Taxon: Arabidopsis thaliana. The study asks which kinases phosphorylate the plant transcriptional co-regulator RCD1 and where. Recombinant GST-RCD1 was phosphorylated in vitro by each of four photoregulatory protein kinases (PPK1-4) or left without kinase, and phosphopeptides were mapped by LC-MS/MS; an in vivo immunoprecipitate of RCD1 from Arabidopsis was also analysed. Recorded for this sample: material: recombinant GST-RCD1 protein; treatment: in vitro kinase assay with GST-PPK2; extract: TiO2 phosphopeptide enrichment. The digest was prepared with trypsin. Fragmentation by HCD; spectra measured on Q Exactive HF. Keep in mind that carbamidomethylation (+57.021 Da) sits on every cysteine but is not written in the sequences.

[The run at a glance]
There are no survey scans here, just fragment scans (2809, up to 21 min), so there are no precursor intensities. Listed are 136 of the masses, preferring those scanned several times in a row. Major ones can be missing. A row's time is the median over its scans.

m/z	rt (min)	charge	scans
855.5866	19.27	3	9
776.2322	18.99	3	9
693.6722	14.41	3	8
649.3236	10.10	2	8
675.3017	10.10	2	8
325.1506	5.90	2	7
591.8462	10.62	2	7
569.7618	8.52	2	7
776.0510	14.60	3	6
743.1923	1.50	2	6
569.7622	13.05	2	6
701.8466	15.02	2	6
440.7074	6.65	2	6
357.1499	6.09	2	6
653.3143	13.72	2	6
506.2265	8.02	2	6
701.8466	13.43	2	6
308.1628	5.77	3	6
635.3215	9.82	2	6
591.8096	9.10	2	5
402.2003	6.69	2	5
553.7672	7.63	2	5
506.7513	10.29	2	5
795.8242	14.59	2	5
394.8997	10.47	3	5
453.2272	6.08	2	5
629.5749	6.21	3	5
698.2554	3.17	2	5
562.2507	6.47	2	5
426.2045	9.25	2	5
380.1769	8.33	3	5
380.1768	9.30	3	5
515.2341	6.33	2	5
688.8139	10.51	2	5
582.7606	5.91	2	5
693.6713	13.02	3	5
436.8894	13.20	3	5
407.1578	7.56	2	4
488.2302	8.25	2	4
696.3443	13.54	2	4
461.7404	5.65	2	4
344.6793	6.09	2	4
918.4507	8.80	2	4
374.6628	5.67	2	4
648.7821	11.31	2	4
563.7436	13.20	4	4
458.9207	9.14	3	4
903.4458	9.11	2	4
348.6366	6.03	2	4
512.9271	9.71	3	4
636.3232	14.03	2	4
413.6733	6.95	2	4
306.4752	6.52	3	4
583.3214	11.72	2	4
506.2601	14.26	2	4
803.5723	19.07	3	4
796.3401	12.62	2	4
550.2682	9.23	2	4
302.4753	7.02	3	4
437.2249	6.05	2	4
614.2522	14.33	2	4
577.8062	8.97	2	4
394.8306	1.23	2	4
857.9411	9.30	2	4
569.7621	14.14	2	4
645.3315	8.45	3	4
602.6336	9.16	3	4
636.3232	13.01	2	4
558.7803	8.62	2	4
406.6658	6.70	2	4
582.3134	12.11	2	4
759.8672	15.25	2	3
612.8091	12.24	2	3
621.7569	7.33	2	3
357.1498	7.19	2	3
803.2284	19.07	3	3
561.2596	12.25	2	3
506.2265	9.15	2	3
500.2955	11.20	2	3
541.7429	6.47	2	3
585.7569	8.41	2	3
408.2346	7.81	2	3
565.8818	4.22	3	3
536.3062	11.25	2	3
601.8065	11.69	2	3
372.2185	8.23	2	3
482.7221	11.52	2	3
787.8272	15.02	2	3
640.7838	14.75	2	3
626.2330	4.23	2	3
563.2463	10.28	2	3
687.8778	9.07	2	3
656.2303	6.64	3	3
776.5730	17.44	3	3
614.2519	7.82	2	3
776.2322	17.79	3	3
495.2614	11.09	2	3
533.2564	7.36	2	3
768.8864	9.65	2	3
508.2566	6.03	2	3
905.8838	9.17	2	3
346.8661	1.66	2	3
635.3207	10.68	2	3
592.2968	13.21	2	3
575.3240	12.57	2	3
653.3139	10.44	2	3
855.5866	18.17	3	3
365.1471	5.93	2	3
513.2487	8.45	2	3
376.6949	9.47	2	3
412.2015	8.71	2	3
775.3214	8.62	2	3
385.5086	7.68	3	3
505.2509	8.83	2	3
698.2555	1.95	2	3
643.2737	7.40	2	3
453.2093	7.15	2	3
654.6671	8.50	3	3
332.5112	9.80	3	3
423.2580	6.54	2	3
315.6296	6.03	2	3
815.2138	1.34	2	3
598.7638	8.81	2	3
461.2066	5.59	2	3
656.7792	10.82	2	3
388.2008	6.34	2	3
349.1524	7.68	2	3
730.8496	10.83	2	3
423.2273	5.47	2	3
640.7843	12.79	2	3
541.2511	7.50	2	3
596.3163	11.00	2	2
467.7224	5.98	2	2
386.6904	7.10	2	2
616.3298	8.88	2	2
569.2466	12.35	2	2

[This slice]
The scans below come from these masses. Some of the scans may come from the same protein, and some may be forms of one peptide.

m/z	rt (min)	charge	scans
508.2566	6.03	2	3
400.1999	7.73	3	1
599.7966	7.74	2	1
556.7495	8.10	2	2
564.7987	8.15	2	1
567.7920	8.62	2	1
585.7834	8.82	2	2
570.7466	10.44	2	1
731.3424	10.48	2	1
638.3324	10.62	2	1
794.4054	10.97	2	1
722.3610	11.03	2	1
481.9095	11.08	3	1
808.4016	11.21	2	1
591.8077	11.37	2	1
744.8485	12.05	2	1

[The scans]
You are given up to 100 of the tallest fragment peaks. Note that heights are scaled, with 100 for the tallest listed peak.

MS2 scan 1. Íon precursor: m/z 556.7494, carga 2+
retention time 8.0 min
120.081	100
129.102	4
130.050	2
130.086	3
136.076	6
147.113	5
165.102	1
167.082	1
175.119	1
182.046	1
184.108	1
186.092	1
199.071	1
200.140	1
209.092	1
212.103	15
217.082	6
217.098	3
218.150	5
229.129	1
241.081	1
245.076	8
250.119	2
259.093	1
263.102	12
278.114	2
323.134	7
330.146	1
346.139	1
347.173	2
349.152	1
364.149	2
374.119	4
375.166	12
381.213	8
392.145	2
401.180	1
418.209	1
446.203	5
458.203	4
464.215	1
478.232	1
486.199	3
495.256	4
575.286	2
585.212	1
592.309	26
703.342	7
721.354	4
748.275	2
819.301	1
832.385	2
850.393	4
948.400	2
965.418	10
Annotated peaks:
* 147.113 = y1
* 218.150 = y2
* 381.213 = y3
* 495.256 = y4
* 592.309 = y5
* 721.354 = y6
* 850.393 = y7
* 965.418 = y8
* 263.102 = b2
* 392.145 = b3
* 129.102 = y1-H2O
* 130.086 = y1-NH3
* 200.140 = y2-H2O
* 478.232 = y4-NH3
* 575.286 = y5-NH3
* 703.342 = y6-H2O
* 832.385 = y7-H2O
* 948.400 = y8-NH3
* 364.149 = a3
* 184.108 = internal PN-CO
* 212.103 = internal PN
* 217.082 = internal DE-CO
* 241.081 = internal EE-H2O
* 245.076 = internal DE
* 250.119 = internal NY-CO
* 259.093 = internal EE
* 278.114 = internal NY
* 349.152 = internal NYA
* 374.119 = internal DEE
* 375.166 = internal PNY
* 446.203 = internal PNYA
* 120.081 = Imm-F
* 136.076 = Imm-Y
Peptide call: FDEEPNYAK (confidence 99%)
From: non-specific serine/threonine protein kinase (AXX17_At3g03350, A0A384KXE3)

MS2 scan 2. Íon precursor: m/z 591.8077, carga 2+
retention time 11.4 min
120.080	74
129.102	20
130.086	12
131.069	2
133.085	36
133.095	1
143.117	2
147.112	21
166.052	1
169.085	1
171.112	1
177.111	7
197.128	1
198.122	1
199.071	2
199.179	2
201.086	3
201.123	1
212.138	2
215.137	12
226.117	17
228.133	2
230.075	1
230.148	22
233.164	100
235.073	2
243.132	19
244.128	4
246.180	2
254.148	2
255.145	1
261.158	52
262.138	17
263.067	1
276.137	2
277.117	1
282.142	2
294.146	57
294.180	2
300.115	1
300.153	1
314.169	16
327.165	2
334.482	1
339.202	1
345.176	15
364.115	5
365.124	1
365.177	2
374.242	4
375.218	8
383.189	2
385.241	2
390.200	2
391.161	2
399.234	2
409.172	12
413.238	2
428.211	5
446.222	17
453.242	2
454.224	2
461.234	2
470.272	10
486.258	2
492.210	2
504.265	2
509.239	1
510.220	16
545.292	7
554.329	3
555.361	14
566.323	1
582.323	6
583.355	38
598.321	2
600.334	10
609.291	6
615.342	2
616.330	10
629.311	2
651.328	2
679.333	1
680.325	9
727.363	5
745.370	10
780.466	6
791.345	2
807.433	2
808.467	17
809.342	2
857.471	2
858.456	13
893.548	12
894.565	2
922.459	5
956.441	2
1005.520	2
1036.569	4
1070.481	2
Annotated peaks:
* 147.112 = y1
* 294.146 = y2
* 409.172 = y3
* 510.220 = y4
* 609.291 = y5
* 680.325 = y6
* 922.459 = y8
* 261.158 = b2
* 374.242 = b3
* 129.102 = y1-H2O
* 130.086 = y1-NH3
* 230.148 = y2-CH4SO
* 276.137 = y2-H2O
* 277.117 = y2-NH3
* 345.176 = y3-CH4SO
* 391.161 = y3-H2O
* 446.222 = y4-CH4SO
* 492.210 = y4-H2O
* 545.292 = y5-CH4SO
* 616.330 = y6-CH4SO
* 745.370 = y7-CH4SO
* 858.456 = y8-CH4SO
* 1005.520 = y9-CH4SO
* 233.164 = a2
* 143.117 = internal AV-CO
* 171.112 = internal AV
* 201.086 = internal EA
* 201.123 = internal VT
* 215.137 = internal LE-CO
* 235.073 = internal N[Deamidated]M[Oxidation]-CO
* 243.132 = internal LE
* 263.067 = internal N[Deamidated]M[Oxidation]
* 282.142 = internal EAV-H2O
* 300.153 = internal EAV
* 314.169 = internal LEA
* 364.115 = internal TN[Deamidated]M[Oxidation]
* 390.200 = internal FLE
* 413.238 = internal LEAV
* 461.234 = internal FLEA
* 120.080 = Imm-F
Peptide call: LFLEAVTN[Deamidated]M[Oxidation]K (confidence 99%)
From: non-specific serine/threonine protein kinase (AXX17_At3g03350, A0A384KXE3)

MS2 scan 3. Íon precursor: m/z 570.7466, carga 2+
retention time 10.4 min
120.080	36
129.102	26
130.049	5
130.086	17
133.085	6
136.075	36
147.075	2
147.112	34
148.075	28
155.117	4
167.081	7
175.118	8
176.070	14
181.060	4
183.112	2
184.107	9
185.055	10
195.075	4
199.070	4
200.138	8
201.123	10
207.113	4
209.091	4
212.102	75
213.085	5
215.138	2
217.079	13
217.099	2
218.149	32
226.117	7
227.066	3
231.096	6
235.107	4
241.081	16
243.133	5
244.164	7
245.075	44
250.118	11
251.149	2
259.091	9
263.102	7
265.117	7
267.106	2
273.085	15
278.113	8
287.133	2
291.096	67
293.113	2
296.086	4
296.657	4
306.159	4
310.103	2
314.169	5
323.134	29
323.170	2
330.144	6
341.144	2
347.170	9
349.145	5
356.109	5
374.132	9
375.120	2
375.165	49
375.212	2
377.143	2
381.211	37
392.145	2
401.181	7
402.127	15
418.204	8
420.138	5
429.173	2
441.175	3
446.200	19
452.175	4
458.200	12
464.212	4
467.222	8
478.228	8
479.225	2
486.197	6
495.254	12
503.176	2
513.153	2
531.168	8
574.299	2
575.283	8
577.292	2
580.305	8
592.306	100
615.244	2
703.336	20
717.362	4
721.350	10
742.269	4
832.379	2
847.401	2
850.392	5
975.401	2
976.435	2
Relative to scan 1, this peptide measures about 27.99 Da heavier. The peaks in common include that scan's y1, y2, y3, y4, y5, y6 and y7. Moved by the same mass: that scan's b2 to 291.096, b3 to 420.138.
Annotated peaks:
* 147.112 = y1
* 218.149 = y2
* 381.211 = y3
* 495.254 = y4
* 592.306 = y5
* 296.657 = y5++
* 721.350 = y6
* 850.392 = y7
* 176.070 = b1
* 291.096 = b2
* 420.138 = b3
* 129.102 = y1-H2O
* 130.086 = y1-NH3
* 200.138 = y2-H2O
* 201.123 = y2-NH3
* 478.228 = y4-NH3
* 575.283 = y5-NH3
* 703.336 = y6-H2O
* 832.379 = y7-H2O
* 273.085 = b2-H2O
* 402.127 = b3-H2O
* 531.168 = b4-H2O
* 742.269 = b6-H2O
* 148.075 = a1
* 263.102 = a2
* 392.145 = a3
* 184.107 = internal PN-CO
* 207.113 = internal YA-CO
* 212.102 = internal PN
* 217.079 = internal DE-CO
* 227.066 = internal DE-H2O
* 231.096 = internal EE-CO
* 235.107 = internal YA
* 241.081 = internal EE-H2O
* 245.075 = internal DE
* 250.118 = internal NY-CO
* 259.091 = internal EE
* 278.113 = internal NY
* 323.134 = internal EPN-H2O
* 341.144 = internal EPN
* 375.165 = internal PNY
* 446.200 = internal PNYA
* 120.080 = Imm-F
* 136.075 = Imm-Y
Peptide call: [Formyl]-FDEEPNYAK (confidence 75%)
From: non-specific serine/threonine protein kinase (AXX17_At3g03350, A0A384KXE3), if the peptide is right

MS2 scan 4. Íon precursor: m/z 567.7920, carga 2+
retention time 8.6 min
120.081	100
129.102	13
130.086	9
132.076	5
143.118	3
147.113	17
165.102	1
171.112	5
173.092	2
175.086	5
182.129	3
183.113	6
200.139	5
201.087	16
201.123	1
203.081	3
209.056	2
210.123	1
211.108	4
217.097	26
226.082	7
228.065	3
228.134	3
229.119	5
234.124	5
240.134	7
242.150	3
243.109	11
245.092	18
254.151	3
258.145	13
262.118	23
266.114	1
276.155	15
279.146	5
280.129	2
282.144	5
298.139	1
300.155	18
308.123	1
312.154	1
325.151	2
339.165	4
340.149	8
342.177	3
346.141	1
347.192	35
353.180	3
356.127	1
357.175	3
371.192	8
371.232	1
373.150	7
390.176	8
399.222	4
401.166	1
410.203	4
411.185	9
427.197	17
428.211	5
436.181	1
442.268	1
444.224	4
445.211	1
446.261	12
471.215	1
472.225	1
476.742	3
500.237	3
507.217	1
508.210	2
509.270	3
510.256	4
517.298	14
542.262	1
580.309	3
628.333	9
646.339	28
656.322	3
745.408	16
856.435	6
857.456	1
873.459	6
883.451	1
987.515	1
Annotated peaks:
* 147.113 = y1
* 276.155 = y2
* 347.192 = y3
* 446.261 = y4
* 517.298 = y5
* 646.339 = y6
* 745.408 = y7
* 873.459 = y8
* 987.515 = y9
* 262.118 = b2
* 390.176 = b3
* 129.102 = y1-H2O
* 130.086 = y1-NH3
* 258.145 = y2-H2O
* 628.333 = y6-H2O
* 856.435 = y8-NH3
* 245.092 = b2-NH3
* 373.150 = b3-NH3
* 234.124 = a2
* 143.118 = internal AV-CO
* 171.112 = internal AV
* 173.092 = internal EA-CO
* 200.139 = internal QV-CO
* 201.087 = internal EA
* 201.123 = internal VE-CO
* 211.108 = internal VE-H2O
* 228.134 = internal QV
* 229.119 = internal VE
* 242.150 = internal AVA
* 243.109 = internal NQ
* 282.144 = internal VEA-H2O
* 300.155 = internal VEA
* 339.165 = internal QVE-H2O
* 342.177 = internal NQV
* 357.175 = internal QVE
* 371.192 = internal EAVA
* 399.222 = internal VEAV
* 428.211 = internal QVEA
* 120.081 = Imm-F
Peptide call: FNQVEAVAEK (confidence 99%)
From: a variant or close relative of non-specific serine/threonine protein kinase (AXX17_At3g03350, A0A384KXE3)

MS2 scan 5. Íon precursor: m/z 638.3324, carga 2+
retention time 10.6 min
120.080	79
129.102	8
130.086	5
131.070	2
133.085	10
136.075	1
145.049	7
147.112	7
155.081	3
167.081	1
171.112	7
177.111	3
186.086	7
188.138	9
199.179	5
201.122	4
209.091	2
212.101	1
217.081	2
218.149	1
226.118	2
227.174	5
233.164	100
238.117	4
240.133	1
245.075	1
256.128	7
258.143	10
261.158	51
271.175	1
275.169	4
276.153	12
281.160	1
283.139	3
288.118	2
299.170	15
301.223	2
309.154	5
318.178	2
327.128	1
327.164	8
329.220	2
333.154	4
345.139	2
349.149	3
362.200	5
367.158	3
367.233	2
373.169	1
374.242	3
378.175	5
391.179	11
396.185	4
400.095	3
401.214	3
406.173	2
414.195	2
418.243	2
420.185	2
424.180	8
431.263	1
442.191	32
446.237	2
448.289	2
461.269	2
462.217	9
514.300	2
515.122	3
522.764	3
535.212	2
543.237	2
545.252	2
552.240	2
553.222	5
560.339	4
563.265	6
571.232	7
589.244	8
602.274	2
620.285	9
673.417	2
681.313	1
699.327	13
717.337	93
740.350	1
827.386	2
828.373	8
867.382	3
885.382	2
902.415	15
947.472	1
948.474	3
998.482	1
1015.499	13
Annotated peaks:
* 147.112 = y1
* 276.153 = y2
* 391.179 = y3
* 462.217 = y4
* 563.265 = y5
* 620.285 = y6
* 717.337 = y7
* 902.415 = y9
* 1015.499 = y10
* 261.158 = b2
* 374.242 = b3
* 431.263 = b4
* 129.102 = y1-H2O
* 130.086 = y1-NH3
* 258.143 = y2-H2O
* 373.169 = y3-H2O
* 545.252 = y5-H2O
* 602.274 = y6-H2O
* 699.327 = y7-H2O
* 827.386 = y8-H2O
* 828.373 = y8-NH3
* 414.195 = y8-H2O++
* 885.382 = y9-NH3
* 998.482 = y10-NH3
* 233.164 = a2
* 155.081 = internal PG
* 171.112 = internal LG
* 186.086 = internal GQ
* 199.179 = internal LL-CO
* 217.081 = internal DE-CO
* 226.118 = internal QP
* 227.174 = internal LL
* 238.117 = internal PGT-H2O
* 245.075 = internal DE
* 256.128 = internal PGT
* 283.139 = internal GQP
* 288.118 = internal TAD
* 299.170 = internal LGQ
* 327.164 = internal PGTA
* 345.139 = internal GTAD
* 442.191 = internal PGTAD
* 571.232 = internal PGTADE
* 120.080 = Imm-F
Peptide call: FLLGQPGTADEK (confidence 99%)
From: non-specific serine/threonine protein kinase (AXX17_At3g03350, A0A384KXE3)

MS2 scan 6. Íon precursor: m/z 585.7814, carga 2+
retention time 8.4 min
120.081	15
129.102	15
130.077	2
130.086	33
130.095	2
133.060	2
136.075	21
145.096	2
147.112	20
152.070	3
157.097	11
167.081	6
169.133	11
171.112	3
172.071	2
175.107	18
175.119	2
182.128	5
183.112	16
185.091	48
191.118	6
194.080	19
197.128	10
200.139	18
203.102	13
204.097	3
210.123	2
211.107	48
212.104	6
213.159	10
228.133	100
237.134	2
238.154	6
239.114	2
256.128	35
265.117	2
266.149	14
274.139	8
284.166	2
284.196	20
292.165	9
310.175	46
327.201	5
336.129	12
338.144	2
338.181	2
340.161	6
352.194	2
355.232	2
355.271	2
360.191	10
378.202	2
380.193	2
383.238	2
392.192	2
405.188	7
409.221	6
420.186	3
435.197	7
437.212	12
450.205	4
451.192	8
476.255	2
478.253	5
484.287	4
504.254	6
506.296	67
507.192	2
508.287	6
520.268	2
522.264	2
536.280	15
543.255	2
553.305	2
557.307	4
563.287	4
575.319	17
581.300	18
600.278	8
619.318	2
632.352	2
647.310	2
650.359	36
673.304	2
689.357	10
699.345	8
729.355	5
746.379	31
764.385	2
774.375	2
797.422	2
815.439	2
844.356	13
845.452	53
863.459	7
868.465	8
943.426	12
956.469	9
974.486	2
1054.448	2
Annotated peaks:
* 147.112 = y1
* 310.175 = y2
* 506.296 = y4
* 844.356 = y7
* 943.426 = y8
* 228.133 = b2
* 327.201 = b3
* 129.102 = y1-H2O
* 130.086 = y1-NH3
* 292.165 = y2-H2O
* 575.319 = y5-H3PO4
* 689.357 = y6-H3PO4
* 746.379 = y7-H3PO4
* 845.452 = y8-H3PO4
* 1054.448 = y9-NH3
* 210.123 = b2-H2O
* 211.107 = b2-NH3
* 200.139 = a2
* 157.097 = internal VG
* 169.133 = internal PV-CO
* 172.071 = internal GN
* 197.128 = internal PV
* 360.191 = internal PVY
* 136.075 = Imm-Y
Peptide call: VQVGNS[Phospho]PVYK (confidence 99%)
From: non-specific serine/threonine protein kinase (AXX17_At3g03350, A0A384KXE3)

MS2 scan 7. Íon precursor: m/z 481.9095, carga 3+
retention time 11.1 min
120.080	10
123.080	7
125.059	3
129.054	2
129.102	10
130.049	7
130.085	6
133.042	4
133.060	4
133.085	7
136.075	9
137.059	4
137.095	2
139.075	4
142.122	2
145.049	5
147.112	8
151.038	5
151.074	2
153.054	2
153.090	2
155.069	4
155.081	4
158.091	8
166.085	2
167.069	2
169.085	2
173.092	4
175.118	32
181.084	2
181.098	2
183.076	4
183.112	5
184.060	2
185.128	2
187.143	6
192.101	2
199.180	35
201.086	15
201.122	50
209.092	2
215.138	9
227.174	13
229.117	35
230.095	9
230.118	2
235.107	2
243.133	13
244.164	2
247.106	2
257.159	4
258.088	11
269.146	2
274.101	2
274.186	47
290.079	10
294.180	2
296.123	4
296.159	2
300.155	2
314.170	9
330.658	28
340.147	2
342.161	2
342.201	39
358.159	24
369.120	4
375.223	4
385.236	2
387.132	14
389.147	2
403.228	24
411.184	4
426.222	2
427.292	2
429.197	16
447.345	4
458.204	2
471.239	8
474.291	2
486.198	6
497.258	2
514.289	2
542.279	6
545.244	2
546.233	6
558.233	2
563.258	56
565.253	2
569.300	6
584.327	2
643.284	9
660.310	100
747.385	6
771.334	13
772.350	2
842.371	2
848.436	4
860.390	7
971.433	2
Annotated peaks:
* 175.118 = y1
* 274.186 = y2
* 403.228 = y3
* 563.258 = y4
* 660.310 = y5
* 330.658 = y5++
* 860.390 = y7
* 227.174 = b2
* 342.201 = b3
* 584.327 = b5
* 158.091 = y1-NH3
* 257.159 = y2-NH3
* 545.244 = y4-H2O
* 546.233 = y4-NH3
* 643.284 = y5-NH3
* 771.334 = y6-H2O
* 842.371 = y7-H2O
* 199.180 = a2
* 173.092 = internal EA-CO
* 183.076 = internal EA-H2O
* 201.086 = internal EA
* 201.122 = internal ID-CO
* 215.138 = internal LE-CO
* 229.117 = internal ID
* 230.095 = internal PC-CO
* 243.133 = internal LE
* 258.088 = internal PC
* 290.079 = internal CE
* 296.159 = internal LEA-H2O
* 314.170 = internal LEA
* 340.147 = internal DLE-H2O
* 358.159 = internal DLE
* 369.120 = internal EPC-H2O
* 387.132 = internal EPC
* 389.147 = internal CEV
* 429.197 = internal DLEA
* 471.239 = internal IDLE
* 486.198 = internal PCEV
* 133.042 = Imm-C(cam)
Peptide call: LIDLEAEPCEVR (confidence 99%)
From: a variant or close relative of non-specific serine/threonine protein kinase (AXX17_At3g03350, A0A384KXE3)

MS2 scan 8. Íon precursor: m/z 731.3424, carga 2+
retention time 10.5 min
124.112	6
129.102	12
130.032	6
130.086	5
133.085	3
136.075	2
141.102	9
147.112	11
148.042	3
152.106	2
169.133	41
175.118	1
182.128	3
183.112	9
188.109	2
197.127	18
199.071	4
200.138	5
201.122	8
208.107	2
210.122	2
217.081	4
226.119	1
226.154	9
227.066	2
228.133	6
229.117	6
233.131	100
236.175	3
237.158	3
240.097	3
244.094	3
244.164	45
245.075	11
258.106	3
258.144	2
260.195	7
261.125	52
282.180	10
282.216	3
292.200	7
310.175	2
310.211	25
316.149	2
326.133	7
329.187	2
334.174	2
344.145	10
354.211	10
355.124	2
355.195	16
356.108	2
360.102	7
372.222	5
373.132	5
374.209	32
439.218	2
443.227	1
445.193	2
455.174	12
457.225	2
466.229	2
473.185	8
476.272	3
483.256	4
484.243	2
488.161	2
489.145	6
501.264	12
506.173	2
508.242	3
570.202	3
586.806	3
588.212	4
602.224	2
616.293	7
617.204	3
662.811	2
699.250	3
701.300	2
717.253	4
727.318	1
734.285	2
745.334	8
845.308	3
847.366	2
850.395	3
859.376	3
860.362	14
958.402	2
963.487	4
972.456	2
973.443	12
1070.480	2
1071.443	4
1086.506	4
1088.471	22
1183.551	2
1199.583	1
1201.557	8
Annotated peaks:
* 147.112 = y1
* 244.164 = y2
* 372.222 = y3
* 501.264 = y4
* 616.293 = y5
* 745.334 = y6
* 860.362 = y7
* 973.443 = y8
* 1088.471 = y9
* 1201.557 = y10
* 261.125 = b2
* 374.209 = b3
* 129.102 = y1-H2O
* 130.086 = y1-NH3
* 226.154 = y2-H2O
* 354.211 = y3-H2O
* 355.195 = y3-NH3
* 483.256 = y4-H2O
* 727.318 = y6-H2O
* 1071.443 = y9-NH3
* 1183.551 = y10-H2O
* 197.127 = b2-CH4SO
* 310.211 = b3-CH4SO
* 233.131 = a2
* 201.122 = internal LN[Deamidated]-CO
* 217.081 = internal DE-CO
* 226.119 = internal QP
* 227.066 = internal DE-H2O
* 229.117 = internal LN[Deamidated]
* 240.097 = internal EQ-H2O
* 245.075 = internal DE
* 258.106 = internal EQ
* 344.145 = internal N[Deamidated]LD
* 355.124 = internal DEQ-H2O
* 360.102 = internal DED
* 373.132 = internal DEQ
* 457.225 = internal LN[Deamidated]LD
* 473.185 = internal N[Deamidated]LDE
* 489.145 = internal DEDE
Peptide call: M[Oxidation]LLN[Deamidated]LDEDEQPK (confidence 99%)
From: a variant or close relative of non-specific serine/threonine protein kinase (AXX17_At3g03350, A0A384KXE3)

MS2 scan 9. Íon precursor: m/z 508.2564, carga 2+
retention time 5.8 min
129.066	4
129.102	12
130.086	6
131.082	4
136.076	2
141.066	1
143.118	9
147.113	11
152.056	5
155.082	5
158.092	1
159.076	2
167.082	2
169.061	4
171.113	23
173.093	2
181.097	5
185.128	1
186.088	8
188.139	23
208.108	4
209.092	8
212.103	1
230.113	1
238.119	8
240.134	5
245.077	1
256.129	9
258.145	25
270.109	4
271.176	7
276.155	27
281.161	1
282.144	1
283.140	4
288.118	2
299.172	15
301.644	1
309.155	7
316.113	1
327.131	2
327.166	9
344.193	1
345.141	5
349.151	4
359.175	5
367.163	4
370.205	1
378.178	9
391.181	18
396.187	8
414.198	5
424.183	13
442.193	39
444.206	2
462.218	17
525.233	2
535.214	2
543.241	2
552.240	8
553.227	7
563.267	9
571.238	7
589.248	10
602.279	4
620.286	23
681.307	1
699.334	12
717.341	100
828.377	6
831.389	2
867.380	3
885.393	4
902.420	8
Against scan 5, the neutral mass is about 260.15 Da lighter. Shared peaks include scan 5's y1, y2, y3, y4, y5, y6, y7 and y9. Shifted by that mass: scan 5's b4 to 171.113 (b2 here).
Annotated peaks:
* 147.113 = y1
* 276.155 = y2
* 391.181 = y3
* 462.218 = y4
* 563.267 = y5
* 620.286 = y6
* 717.341 = y7
* 359.175 = y7++
* 902.420 = y9
* 171.113 = b2
* 299.172 = b3
* 129.102 = y1-H2O
* 130.086 = y1-NH3
* 258.145 = y2-H2O
* 444.206 = y4-H2O
* 602.279 = y6-H2O
* 301.644 = y6-H2O++
* 699.334 = y7-H2O
* 828.377 = y8-NH3
* 414.198 = y8-H2O++
* 885.393 = y9-NH3
* 281.161 = b3-H2O
* 282.144 = b3-NH3
* 143.118 = a2
* 271.176 = a3
* 131.082 = internal GT-CO
* 141.066 = internal GT-H2O
* 155.082 = internal PG
* 158.092 = internal GQ-CO
* 159.076 = internal GT
* 173.093 = internal TA
* 186.088 = internal GQ
* 212.103 = internal GTA-H2O
* 230.113 = internal GTA
* 238.119 = internal PGT-H2O
* 245.077 = internal DE
* 256.129 = internal PGT
* 270.109 = internal TAD-H2O
* 283.140 = internal GQP
* 288.118 = internal TAD
* 316.113 = internal ADE
* 327.166 = internal PGTA
* 345.141 = internal GTAD
* 442.193 = internal PGTAD
* 571.238 = internal PGTADE
Peptide call: LGQPGTADEK (confidence 99%)
From: non-specific serine/threonine protein kinase (AXX17_At3g03350, A0A384KXE3)

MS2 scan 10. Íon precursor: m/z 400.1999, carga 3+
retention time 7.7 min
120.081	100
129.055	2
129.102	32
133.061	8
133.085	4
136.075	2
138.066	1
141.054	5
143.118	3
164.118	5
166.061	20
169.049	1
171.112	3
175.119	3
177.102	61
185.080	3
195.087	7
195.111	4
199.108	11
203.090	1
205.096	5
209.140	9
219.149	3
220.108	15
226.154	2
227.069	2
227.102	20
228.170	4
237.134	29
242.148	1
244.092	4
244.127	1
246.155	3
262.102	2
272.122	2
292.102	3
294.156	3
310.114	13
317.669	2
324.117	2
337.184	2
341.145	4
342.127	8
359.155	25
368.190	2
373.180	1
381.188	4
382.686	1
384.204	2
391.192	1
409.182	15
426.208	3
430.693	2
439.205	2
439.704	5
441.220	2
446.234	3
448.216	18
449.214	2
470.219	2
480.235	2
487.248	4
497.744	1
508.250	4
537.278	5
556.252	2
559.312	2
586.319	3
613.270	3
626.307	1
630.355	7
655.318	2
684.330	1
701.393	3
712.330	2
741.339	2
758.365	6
Annotated peaks:
* 133.061 = y1
* 262.102 = y2
* 359.155 = y3
* 487.248 = y4
* 244.127 = y4++
* 586.319 = y5
* 758.365 = y7
* 448.216 = y8++
* 497.744 = y9++
* 381.188 = y10+++
* 205.096 = b2
* 441.220 = b4
* 613.270 = b6
* 712.330 = b7
* 244.092 = y2-H2O
* 341.145 = y3-H2O
* 342.127 = y3-NH3
* 470.219 = y4-NH3
* 741.339 = y7-NH3
* 439.205 = y8-H2O++
* 439.704 = y8-NH3++
* 480.235 = b5-H2O
* 177.102 = a2
* 195.087 = internal HG
* 199.108 = internal PE-CO
* 209.140 = internal VH-CO
* 226.154 = internal KP
* 227.102 = internal PE
* 228.170 = internal VK
* 237.134 = internal VH
* 272.122 = internal GDV
* 294.156 = internal VHG
* 310.114 = internal HGD
* 384.204 = internal FVH
* 409.182 = internal VHGD
* 120.081 = Imm-F
Peptide call: GFVHGDVKPEN (confidence 99%)
From: non-specific serine/threonine protein kinase (AXX17_At3g03350, A0A384KXE3)

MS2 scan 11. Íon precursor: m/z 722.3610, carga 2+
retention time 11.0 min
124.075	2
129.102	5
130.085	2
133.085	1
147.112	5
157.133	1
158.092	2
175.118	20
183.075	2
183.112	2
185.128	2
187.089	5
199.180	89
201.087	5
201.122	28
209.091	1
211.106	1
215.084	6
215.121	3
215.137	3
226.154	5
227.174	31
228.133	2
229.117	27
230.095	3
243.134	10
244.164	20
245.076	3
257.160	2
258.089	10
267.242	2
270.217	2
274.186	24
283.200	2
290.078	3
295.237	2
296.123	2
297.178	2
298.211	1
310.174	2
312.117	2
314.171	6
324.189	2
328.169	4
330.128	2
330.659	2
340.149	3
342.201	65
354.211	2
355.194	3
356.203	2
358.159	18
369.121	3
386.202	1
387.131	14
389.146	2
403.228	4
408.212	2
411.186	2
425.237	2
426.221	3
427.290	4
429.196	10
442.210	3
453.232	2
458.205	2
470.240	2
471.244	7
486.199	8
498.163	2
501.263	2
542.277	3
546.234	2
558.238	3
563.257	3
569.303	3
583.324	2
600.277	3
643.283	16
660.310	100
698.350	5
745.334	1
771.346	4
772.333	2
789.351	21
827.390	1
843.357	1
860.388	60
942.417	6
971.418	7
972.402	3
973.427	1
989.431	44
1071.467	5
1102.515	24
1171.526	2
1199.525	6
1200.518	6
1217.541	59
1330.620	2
The same neutral mass as scan 7, in a different charge state and at about the same time. Recurring here: that scan's b2, b3, y1, y2, y3, y4, y5 and y7.
Annotated peaks:
* 175.118 = y1
* 274.186 = y2
* 403.228 = y3
* 563.257 = y4
* 660.310 = y5
* 789.351 = y6
* 860.388 = y7
* 989.431 = y8
* 1102.515 = y9
* 1217.541 = y10
* 1330.620 = y11
* 227.174 = b2
* 342.201 = b3
* 158.092 = y1-NH3
* 257.160 = y2-NH3
* 386.202 = y3-NH3
* 546.234 = y4-NH3
* 643.283 = y5-NH3
* 771.346 = y6-H2O
* 772.333 = y6-NH3
* 843.357 = y7-NH3
* 971.418 = y8-H2O
* 972.402 = y8-NH3
* 1199.525 = y10-H2O
* 1200.518 = y10-NH3
* 324.189 = b3-H2O
* 199.180 = a2
* 183.075 = internal EA-H2O
* 201.087 = internal EA
* 201.122 = internal ID-CO
* 215.137 = internal LE-CO
* 229.117 = internal ID
* 230.095 = internal PC-CO
* 243.134 = internal LE
* 258.089 = internal PC
* 290.078 = internal CE
* 312.117 = internal EAE-H2O
* 314.171 = internal LEA
* 330.128 = internal EAE
* 340.149 = internal DLE-H2O
* 358.159 = internal DLE
* 369.121 = internal EPC-H2O
* 387.131 = internal EPC
* 389.146 = internal CEV
* 429.196 = internal DLEA
* 471.244 = internal IDLE
* 486.199 = internal PCEV
Peptide call: LIDLEAEPCEVR (confidence 99%)
From: a variant or close relative of non-specific serine/threonine protein kinase (AXX17_At3g03350, A0A384KXE3)

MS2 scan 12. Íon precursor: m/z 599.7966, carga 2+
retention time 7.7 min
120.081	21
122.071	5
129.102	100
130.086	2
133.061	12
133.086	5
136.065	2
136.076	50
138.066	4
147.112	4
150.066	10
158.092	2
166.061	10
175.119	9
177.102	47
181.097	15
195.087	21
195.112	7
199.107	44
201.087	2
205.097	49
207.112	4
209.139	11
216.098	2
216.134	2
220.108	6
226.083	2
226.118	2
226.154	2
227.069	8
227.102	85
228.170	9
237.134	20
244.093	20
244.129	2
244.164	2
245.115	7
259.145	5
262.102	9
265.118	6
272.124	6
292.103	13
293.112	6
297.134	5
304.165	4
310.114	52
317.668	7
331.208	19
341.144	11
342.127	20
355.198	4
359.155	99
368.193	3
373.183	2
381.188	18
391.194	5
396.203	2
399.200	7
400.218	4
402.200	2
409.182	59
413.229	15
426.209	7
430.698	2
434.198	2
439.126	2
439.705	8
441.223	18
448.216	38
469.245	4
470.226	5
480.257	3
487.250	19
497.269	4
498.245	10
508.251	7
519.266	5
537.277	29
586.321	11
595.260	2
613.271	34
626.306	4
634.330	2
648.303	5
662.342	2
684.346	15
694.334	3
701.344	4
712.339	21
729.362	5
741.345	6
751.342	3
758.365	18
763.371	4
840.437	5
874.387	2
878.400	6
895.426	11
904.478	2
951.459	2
The same neutral mass as scan 10, at another charge and at about the same time. The peaks in common include that scan's b7, y1, y2, y3, y4, y5, y7 and y8++.
Annotated peaks:
* 133.061 = y1
* 262.102 = y2
* 359.155 = y3
* 487.250 = y4
* 586.321 = y5
* 701.344 = y6
* 758.365 = y7
* 895.426 = y8
* 448.216 = y8++
* 205.097 = b2
* 304.165 = b3
* 441.223 = b4
* 498.245 = b5
* 613.271 = b6
* 712.339 = b7
* 840.437 = b8
* 469.245 = b9++
* 244.093 = y2-H2O
* 341.144 = y3-H2O
* 342.127 = y3-NH3
* 470.226 = y4-NH3
* 741.345 = y7-NH3
* 878.400 = y8-NH3
* 439.705 = y8-NH3++
* 595.260 = b6-H2O
* 694.334 = b7-H2O
* 177.102 = a2
* 413.229 = a4
* 684.346 = a7
* 272.124 = internal GDV
* 310.114 = internal HGD
* 355.198 = internal KPE
* 400.218 = internal GDVK
* 409.182 = internal VHGD
* 120.081 = Imm-F
Peptide call: GFVHGDVKPEN (confidence 99%)
From: non-specific serine/threonine protein kinase (AXX17_At3g03350, A0A384KXE3)

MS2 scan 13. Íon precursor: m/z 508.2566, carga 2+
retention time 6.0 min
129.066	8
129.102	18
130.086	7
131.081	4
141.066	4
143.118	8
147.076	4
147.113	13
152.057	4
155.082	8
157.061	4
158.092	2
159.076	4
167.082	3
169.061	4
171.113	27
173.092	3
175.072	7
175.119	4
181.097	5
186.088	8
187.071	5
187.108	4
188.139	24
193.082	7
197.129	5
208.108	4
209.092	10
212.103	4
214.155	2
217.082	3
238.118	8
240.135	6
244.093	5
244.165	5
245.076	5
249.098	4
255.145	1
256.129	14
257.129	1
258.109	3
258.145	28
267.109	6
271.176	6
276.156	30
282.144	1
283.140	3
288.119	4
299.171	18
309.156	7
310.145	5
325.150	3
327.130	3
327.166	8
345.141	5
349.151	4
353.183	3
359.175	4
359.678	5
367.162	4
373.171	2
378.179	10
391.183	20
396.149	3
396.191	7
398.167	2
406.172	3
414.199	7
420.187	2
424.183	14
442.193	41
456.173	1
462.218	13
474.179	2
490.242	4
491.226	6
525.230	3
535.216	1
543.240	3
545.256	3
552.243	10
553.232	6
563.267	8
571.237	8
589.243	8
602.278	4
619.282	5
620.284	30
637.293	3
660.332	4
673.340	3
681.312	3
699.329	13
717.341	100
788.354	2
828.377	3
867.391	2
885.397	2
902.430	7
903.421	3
Same precursor as scan 9 and at about the same time. The peaks in common include that scan's y2, y3, y4, y5, y6, y7, y7++ and y9.
Annotated peaks:
* 147.113 = y1
* 276.156 = y2
* 391.183 = y3
* 462.218 = y4
* 563.267 = y5
* 620.284 = y6
* 717.341 = y7
* 359.175 = y7++
* 902.430 = y9
* 171.113 = b2
* 299.171 = b3
* 129.102 = y1-H2O
* 130.086 = y1-NH3
* 258.145 = y2-H2O
* 373.171 = y3-H2O
* 545.256 = y5-H2O
* 602.278 = y6-H2O
* 699.329 = y7-H2O
* 828.377 = y8-NH3
* 414.199 = y8-H2O++
* 885.397 = y9-NH3
* 282.144 = b3-NH3
* 143.118 = a2
* 271.176 = a3
* 131.081 = internal GT-CO
* 141.066 = internal GT-H2O
* 155.082 = internal PG
* 158.092 = internal GQ-CO
* 159.076 = internal GT
* 173.092 = internal TA
* 186.088 = internal GQ
* 187.071 = internal AD
* 217.082 = internal DE-CO
* 238.118 = internal PGT-H2O
* 245.076 = internal DE
* 256.129 = internal PGT
* 283.140 = internal GQP
* 288.119 = internal TAD
* 327.166 = internal PGTA
* 345.141 = internal GTAD
* 442.193 = internal PGTAD
* 571.237 = internal PGTADE
Peptide call: LGQPGTADEK (confidence 99%)
From: non-specific serine/threonine protein kinase (AXX17_At3g03350, A0A384KXE3)

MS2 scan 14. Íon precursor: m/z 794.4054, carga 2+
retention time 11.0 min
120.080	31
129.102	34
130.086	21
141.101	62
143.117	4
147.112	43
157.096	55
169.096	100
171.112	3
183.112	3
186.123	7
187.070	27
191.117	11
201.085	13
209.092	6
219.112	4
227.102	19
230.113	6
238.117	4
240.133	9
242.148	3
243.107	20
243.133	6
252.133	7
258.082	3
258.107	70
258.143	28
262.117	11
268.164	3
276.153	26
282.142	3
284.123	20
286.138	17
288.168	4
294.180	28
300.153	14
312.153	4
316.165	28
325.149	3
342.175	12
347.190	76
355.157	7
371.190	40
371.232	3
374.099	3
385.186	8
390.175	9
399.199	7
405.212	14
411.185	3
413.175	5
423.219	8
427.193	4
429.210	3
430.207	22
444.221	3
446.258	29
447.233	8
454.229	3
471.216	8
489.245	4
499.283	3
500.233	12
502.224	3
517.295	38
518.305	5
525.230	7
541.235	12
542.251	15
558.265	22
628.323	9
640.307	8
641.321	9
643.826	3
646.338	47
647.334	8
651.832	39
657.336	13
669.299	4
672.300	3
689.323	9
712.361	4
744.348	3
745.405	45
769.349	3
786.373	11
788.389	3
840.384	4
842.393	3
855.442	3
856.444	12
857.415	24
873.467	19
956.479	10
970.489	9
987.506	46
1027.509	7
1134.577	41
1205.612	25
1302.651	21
Relative to scan 4, this peptide measures about 453.23 Da heavier. Shared peaks include scan 4's y2, y3, y4, y5, y6, y7, y8 and y9.
Annotated peaks:
* 147.112 = y1
* 276.153 = y2
* 347.190 = y3
* 446.258 = y4
* 517.295 = y5
* 646.338 = y6
* 745.405 = y7
* 873.467 = y8
* 987.506 = y9
* 1134.577 = y10
* 1205.612 = y11
* 1302.651 = y12
* 651.832 = y12++
* 157.096 = b2
* 286.138 = b3
* 454.229 = b5
* 130.086 = y1-NH3
* 499.283 = y5-H2O
* 628.323 = y6-H2O
* 856.444 = y8-NH3
* 970.489 = y9-NH3
* 129.102 = a2
* 258.143 = a3
* 141.101 = internal PA-CO
* 143.117 = internal AV-CO
* 169.096 = internal PA
* 171.112 = internal AV
* 187.070 = internal GE
* 191.117 = internal AF-CO
* 201.085 = internal EA
* 209.092 = internal EP-H2O
* 219.112 = internal AF
* 227.102 = internal EP
* 242.148 = internal AVA
* 243.107 = internal NQ
* 262.117 = internal FN
* 282.142 = internal VEA-H2O
* 284.123 = internal GEP
* 300.153 = internal VEA
* 316.165 = internal PAF
* 342.175 = internal NQV
* 355.157 = internal GEPA
* 371.190 = internal EAVA
* 390.175 = internal FNQ
* 430.207 = internal PAFN
* 471.216 = internal NQVE
* 489.245 = internal FNQV
* 558.265 = internal PAFNQ
* 657.336 = internal PAFNQV
* 120.080 = Imm-F
Peptide call: VGEPAFNQVEAVAEK (confidence 99%)
From: a variant or close relative of non-specific serine/threonine protein kinase (AXX17_At3g03350, A0A384KXE3)

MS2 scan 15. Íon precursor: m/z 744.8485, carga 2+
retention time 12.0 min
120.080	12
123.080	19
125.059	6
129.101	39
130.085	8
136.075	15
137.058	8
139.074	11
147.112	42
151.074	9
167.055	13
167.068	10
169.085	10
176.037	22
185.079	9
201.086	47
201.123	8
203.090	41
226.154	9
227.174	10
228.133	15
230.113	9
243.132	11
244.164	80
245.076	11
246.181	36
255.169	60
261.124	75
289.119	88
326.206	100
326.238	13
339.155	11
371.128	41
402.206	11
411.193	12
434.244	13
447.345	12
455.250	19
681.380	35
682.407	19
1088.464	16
Annotated peaks:
* 147.112 = y1
* 244.164 = y2
* 176.037 = b1
* 289.119 = b2
* 402.206 = b3
* 129.101 = y1-H2O
* 130.085 = y1-NH3
* 226.154 = y2-H2O
* 261.124 = a2
Peptide call: [Formyl]-M[Oxidation]LLNLDEDEQPK (confidence 40%)
From: a variant or close relative of non-specific serine/threonine protein kinase (AXX17_At3g03350, A0A384KXE3), if the peptide is right

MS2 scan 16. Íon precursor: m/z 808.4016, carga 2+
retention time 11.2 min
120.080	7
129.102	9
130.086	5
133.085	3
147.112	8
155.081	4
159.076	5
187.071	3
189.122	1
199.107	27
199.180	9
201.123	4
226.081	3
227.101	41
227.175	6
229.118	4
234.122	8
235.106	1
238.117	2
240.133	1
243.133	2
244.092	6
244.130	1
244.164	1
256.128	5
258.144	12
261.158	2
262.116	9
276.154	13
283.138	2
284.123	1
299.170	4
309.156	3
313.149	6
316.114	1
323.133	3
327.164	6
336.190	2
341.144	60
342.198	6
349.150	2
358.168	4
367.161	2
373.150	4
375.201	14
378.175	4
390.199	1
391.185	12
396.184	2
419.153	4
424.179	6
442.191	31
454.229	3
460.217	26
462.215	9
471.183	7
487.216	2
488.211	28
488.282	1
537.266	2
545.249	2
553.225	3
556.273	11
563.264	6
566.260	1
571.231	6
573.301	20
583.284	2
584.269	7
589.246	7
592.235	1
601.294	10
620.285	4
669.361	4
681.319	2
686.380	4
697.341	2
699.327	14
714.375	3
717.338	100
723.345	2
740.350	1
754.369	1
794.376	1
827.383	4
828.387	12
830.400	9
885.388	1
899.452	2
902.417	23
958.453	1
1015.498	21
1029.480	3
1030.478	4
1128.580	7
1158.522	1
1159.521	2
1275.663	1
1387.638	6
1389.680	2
Relative to scan 5, the neutral mass is about 340.14 Da heavier. Recurring here: that scan's y2, y3, y4, y5, y6, y7, y9 and y10. Moved by the same mass: that scan's b2 to 601.294 (b5 here), b3 to 714.375 (b6 here).
Annotated peaks:
* 147.112 = y1
* 276.154 = y2
* 391.185 = y3
* 462.215 = y4
* 563.264 = y5
* 620.285 = y6
* 717.338 = y7
* 902.417 = y9
* 1015.498 = y10
* 1128.580 = y11
* 1275.663 = y12
* 1389.680 = y13
* 227.101 = b2
* 341.144 = b3
* 488.211 = b4
* 601.294 = b5
* 714.375 = b6
* 899.452 = b8
* 129.102 = y1-H2O
* 130.086 = y1-NH3
* 258.144 = y2-H2O
* 545.249 = y5-H2O
* 699.327 = y7-H2O
* 827.383 = y8-H2O
* 885.388 = y9-NH3
* 323.133 = b3-H2O
* 471.183 = b4-NH3
* 583.284 = b5-H2O
* 584.269 = b5-NH3
* 754.369 = b7-NH3
* 199.107 = a2
* 313.149 = a3
* 460.217 = a4
* 573.301 = a5
* 686.380 = a6
* 155.081 = internal PG
* 159.076 = internal GT
* 187.071 = internal AD
* 199.180 = internal LL-CO
* 226.081 = internal EN-H2O
* 227.175 = internal LL
* 234.122 = internal NF-CO
* 238.117 = internal PGT-H2O
* 244.092 = internal EN
* 256.128 = internal PGT
* 261.158 = internal FL
* 262.116 = internal NF
* 283.138 = internal GQP
* 299.170 = internal LGQ
* 316.114 = internal ADE
* 327.164 = internal PGTA
* 375.201 = internal NFL
* 442.191 = internal PGTAD
* 488.282 = internal NFLL
* 571.231 = internal PGTADE
* 120.080 = Imm-F
Peptide call: PENFLLGQPGTADEK (confidence 99%)
From: non-specific serine/threonine protein kinase (AXX17_At3g03350, A0A384KXE3)

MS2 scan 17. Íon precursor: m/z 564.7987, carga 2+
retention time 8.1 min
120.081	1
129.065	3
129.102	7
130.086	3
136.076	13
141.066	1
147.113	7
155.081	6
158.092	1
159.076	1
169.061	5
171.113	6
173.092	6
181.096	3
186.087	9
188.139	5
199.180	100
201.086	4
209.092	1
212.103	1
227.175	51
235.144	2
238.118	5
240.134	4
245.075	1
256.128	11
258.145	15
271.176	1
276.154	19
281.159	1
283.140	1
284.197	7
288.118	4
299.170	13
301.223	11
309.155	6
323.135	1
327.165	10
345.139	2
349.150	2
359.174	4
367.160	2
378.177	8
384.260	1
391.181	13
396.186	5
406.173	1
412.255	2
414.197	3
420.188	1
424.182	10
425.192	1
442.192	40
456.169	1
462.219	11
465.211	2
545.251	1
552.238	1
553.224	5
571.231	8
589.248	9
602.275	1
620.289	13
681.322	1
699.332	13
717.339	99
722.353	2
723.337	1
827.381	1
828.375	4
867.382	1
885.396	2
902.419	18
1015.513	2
Against scan 13, this peptide measures about 113.08 Da heavier. The peaks in common include that scan's y1, y2, y3, y4, y6, y7, y7++ and y9. Moved by the same mass: scan 13's b2 to 284.197 (b3 here), b3 to 412.255 (b4 here).
Annotated peaks:
* 147.113 = y1
* 276.154 = y2
* 391.181 = y3
* 462.219 = y4
* 620.289 = y6
* 717.339 = y7
* 359.174 = y7++
* 902.419 = y9
* 1015.513 = y10
* 227.175 = b2
* 284.197 = b3
* 412.255 = b4
* 129.102 = y1-H2O
* 130.086 = y1-NH3
* 258.145 = y2-H2O
* 545.251 = y5-H2O
* 602.275 = y6-H2O
* 699.332 = y7-H2O
* 827.381 = y8-H2O
* 828.375 = y8-NH3
* 414.197 = y8-H2O++
* 885.396 = y9-NH3
* 199.180 = a2
* 384.260 = a4
* 141.066 = internal GT-H2O
* 155.081 = internal PG
* 158.092 = internal GQ-CO
* 159.076 = internal GT
* 171.113 = internal LG
* 173.092 = internal TA
* 186.087 = internal GQ
* 238.118 = internal PGT-H2O
* 245.075 = internal DE
* 256.128 = internal PGT
* 283.140 = internal GQP
* 288.118 = internal TAD
* 299.170 = internal LGQ
* 327.165 = internal PGTA
* 345.139 = internal GTAD
* 442.192 = internal PGTAD
* 571.231 = internal PGTADE
Peptide call: LLGQPGTADEK (confidence 99%)
From: non-specific serine/threonine protein kinase (AXX17_At3g03350, A0A384KXE3)

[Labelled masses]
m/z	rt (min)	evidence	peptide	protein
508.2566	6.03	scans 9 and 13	LGQPGTADEK	non-specific serine/threonine protein kinase (A0A384KXE3)
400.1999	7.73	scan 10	GFVHGDVKPEN	non-specific serine/threonine protein kinase (A0A384KXE3)
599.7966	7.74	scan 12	GFVHGDVKPEN	non-specific serine/threonine protein kinase (A0A384KXE3)
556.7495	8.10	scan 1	FDEEPNYAK	non-specific serine/threonine protein kinase (A0A384KXE3)
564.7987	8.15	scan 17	LLGQPGTADEK	non-specific serine/threonine protein kinase (A0A384KXE3)
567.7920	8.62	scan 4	FNQVEAVAEK	a variant or close relative of non-specific serine/threonine protein kinase (A0A384KXE3)
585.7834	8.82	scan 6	VQVGNS[Phospho]PVYK	non-specific serine/threonine protein kinase (A0A384KXE3)
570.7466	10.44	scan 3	[Formyl]-FDEEPNYAK (uncertain)	non-specific serine/threonine protein kinase (A0A384KXE3), if the peptide is right
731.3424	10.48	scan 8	M[Oxidation]LLN[Deamidated]LDEDEQPK	a variant or close relative of non-specific serine/threonine protein kinase (A0A384KXE3)
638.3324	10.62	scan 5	FLLGQPGTADEK	non-specific serine/threonine protein kinase (A0A384KXE3)
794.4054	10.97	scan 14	VGEPAFNQVEAVAEK	a variant or close relative of non-specific serine/threonine protein kinase (A0A384KXE3)
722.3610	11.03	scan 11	LIDLEAEPCEVR	a variant or close relative of non-specific serine/threonine protein kinase (A0A384KXE3)
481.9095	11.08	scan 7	LIDLEAEPCEVR	a variant or close relative of non-specific serine/threonine protein kinase (A0A384KXE3)
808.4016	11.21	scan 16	PENFLLGQPGTADEK	non-specific serine/threonine protein kinase (A0A384KXE3)
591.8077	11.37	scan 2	LFLEAVTN[Deamidated]M[Oxidation]K	non-specific serine/threonine protein kinase (A0A384KXE3)
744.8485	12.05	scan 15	[Formyl]-M[Oxidation]LLNLDEDEQPK (only a guess)	a variant or close relative of non-specific serine/threonine protein kinase (A0A384KXE3), if the peptide is right

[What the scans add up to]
- Scans 1, 2, 4, 5, 6, 7, 8, 9, 10, 11, 12, 13, 14, 16 and 17: 12 peptides of non-specific serine/threonine protein kinase (AXX17_At3g03350, A0A384KXE3) or of its close relatives. Scans 3 and 15 may belong here too.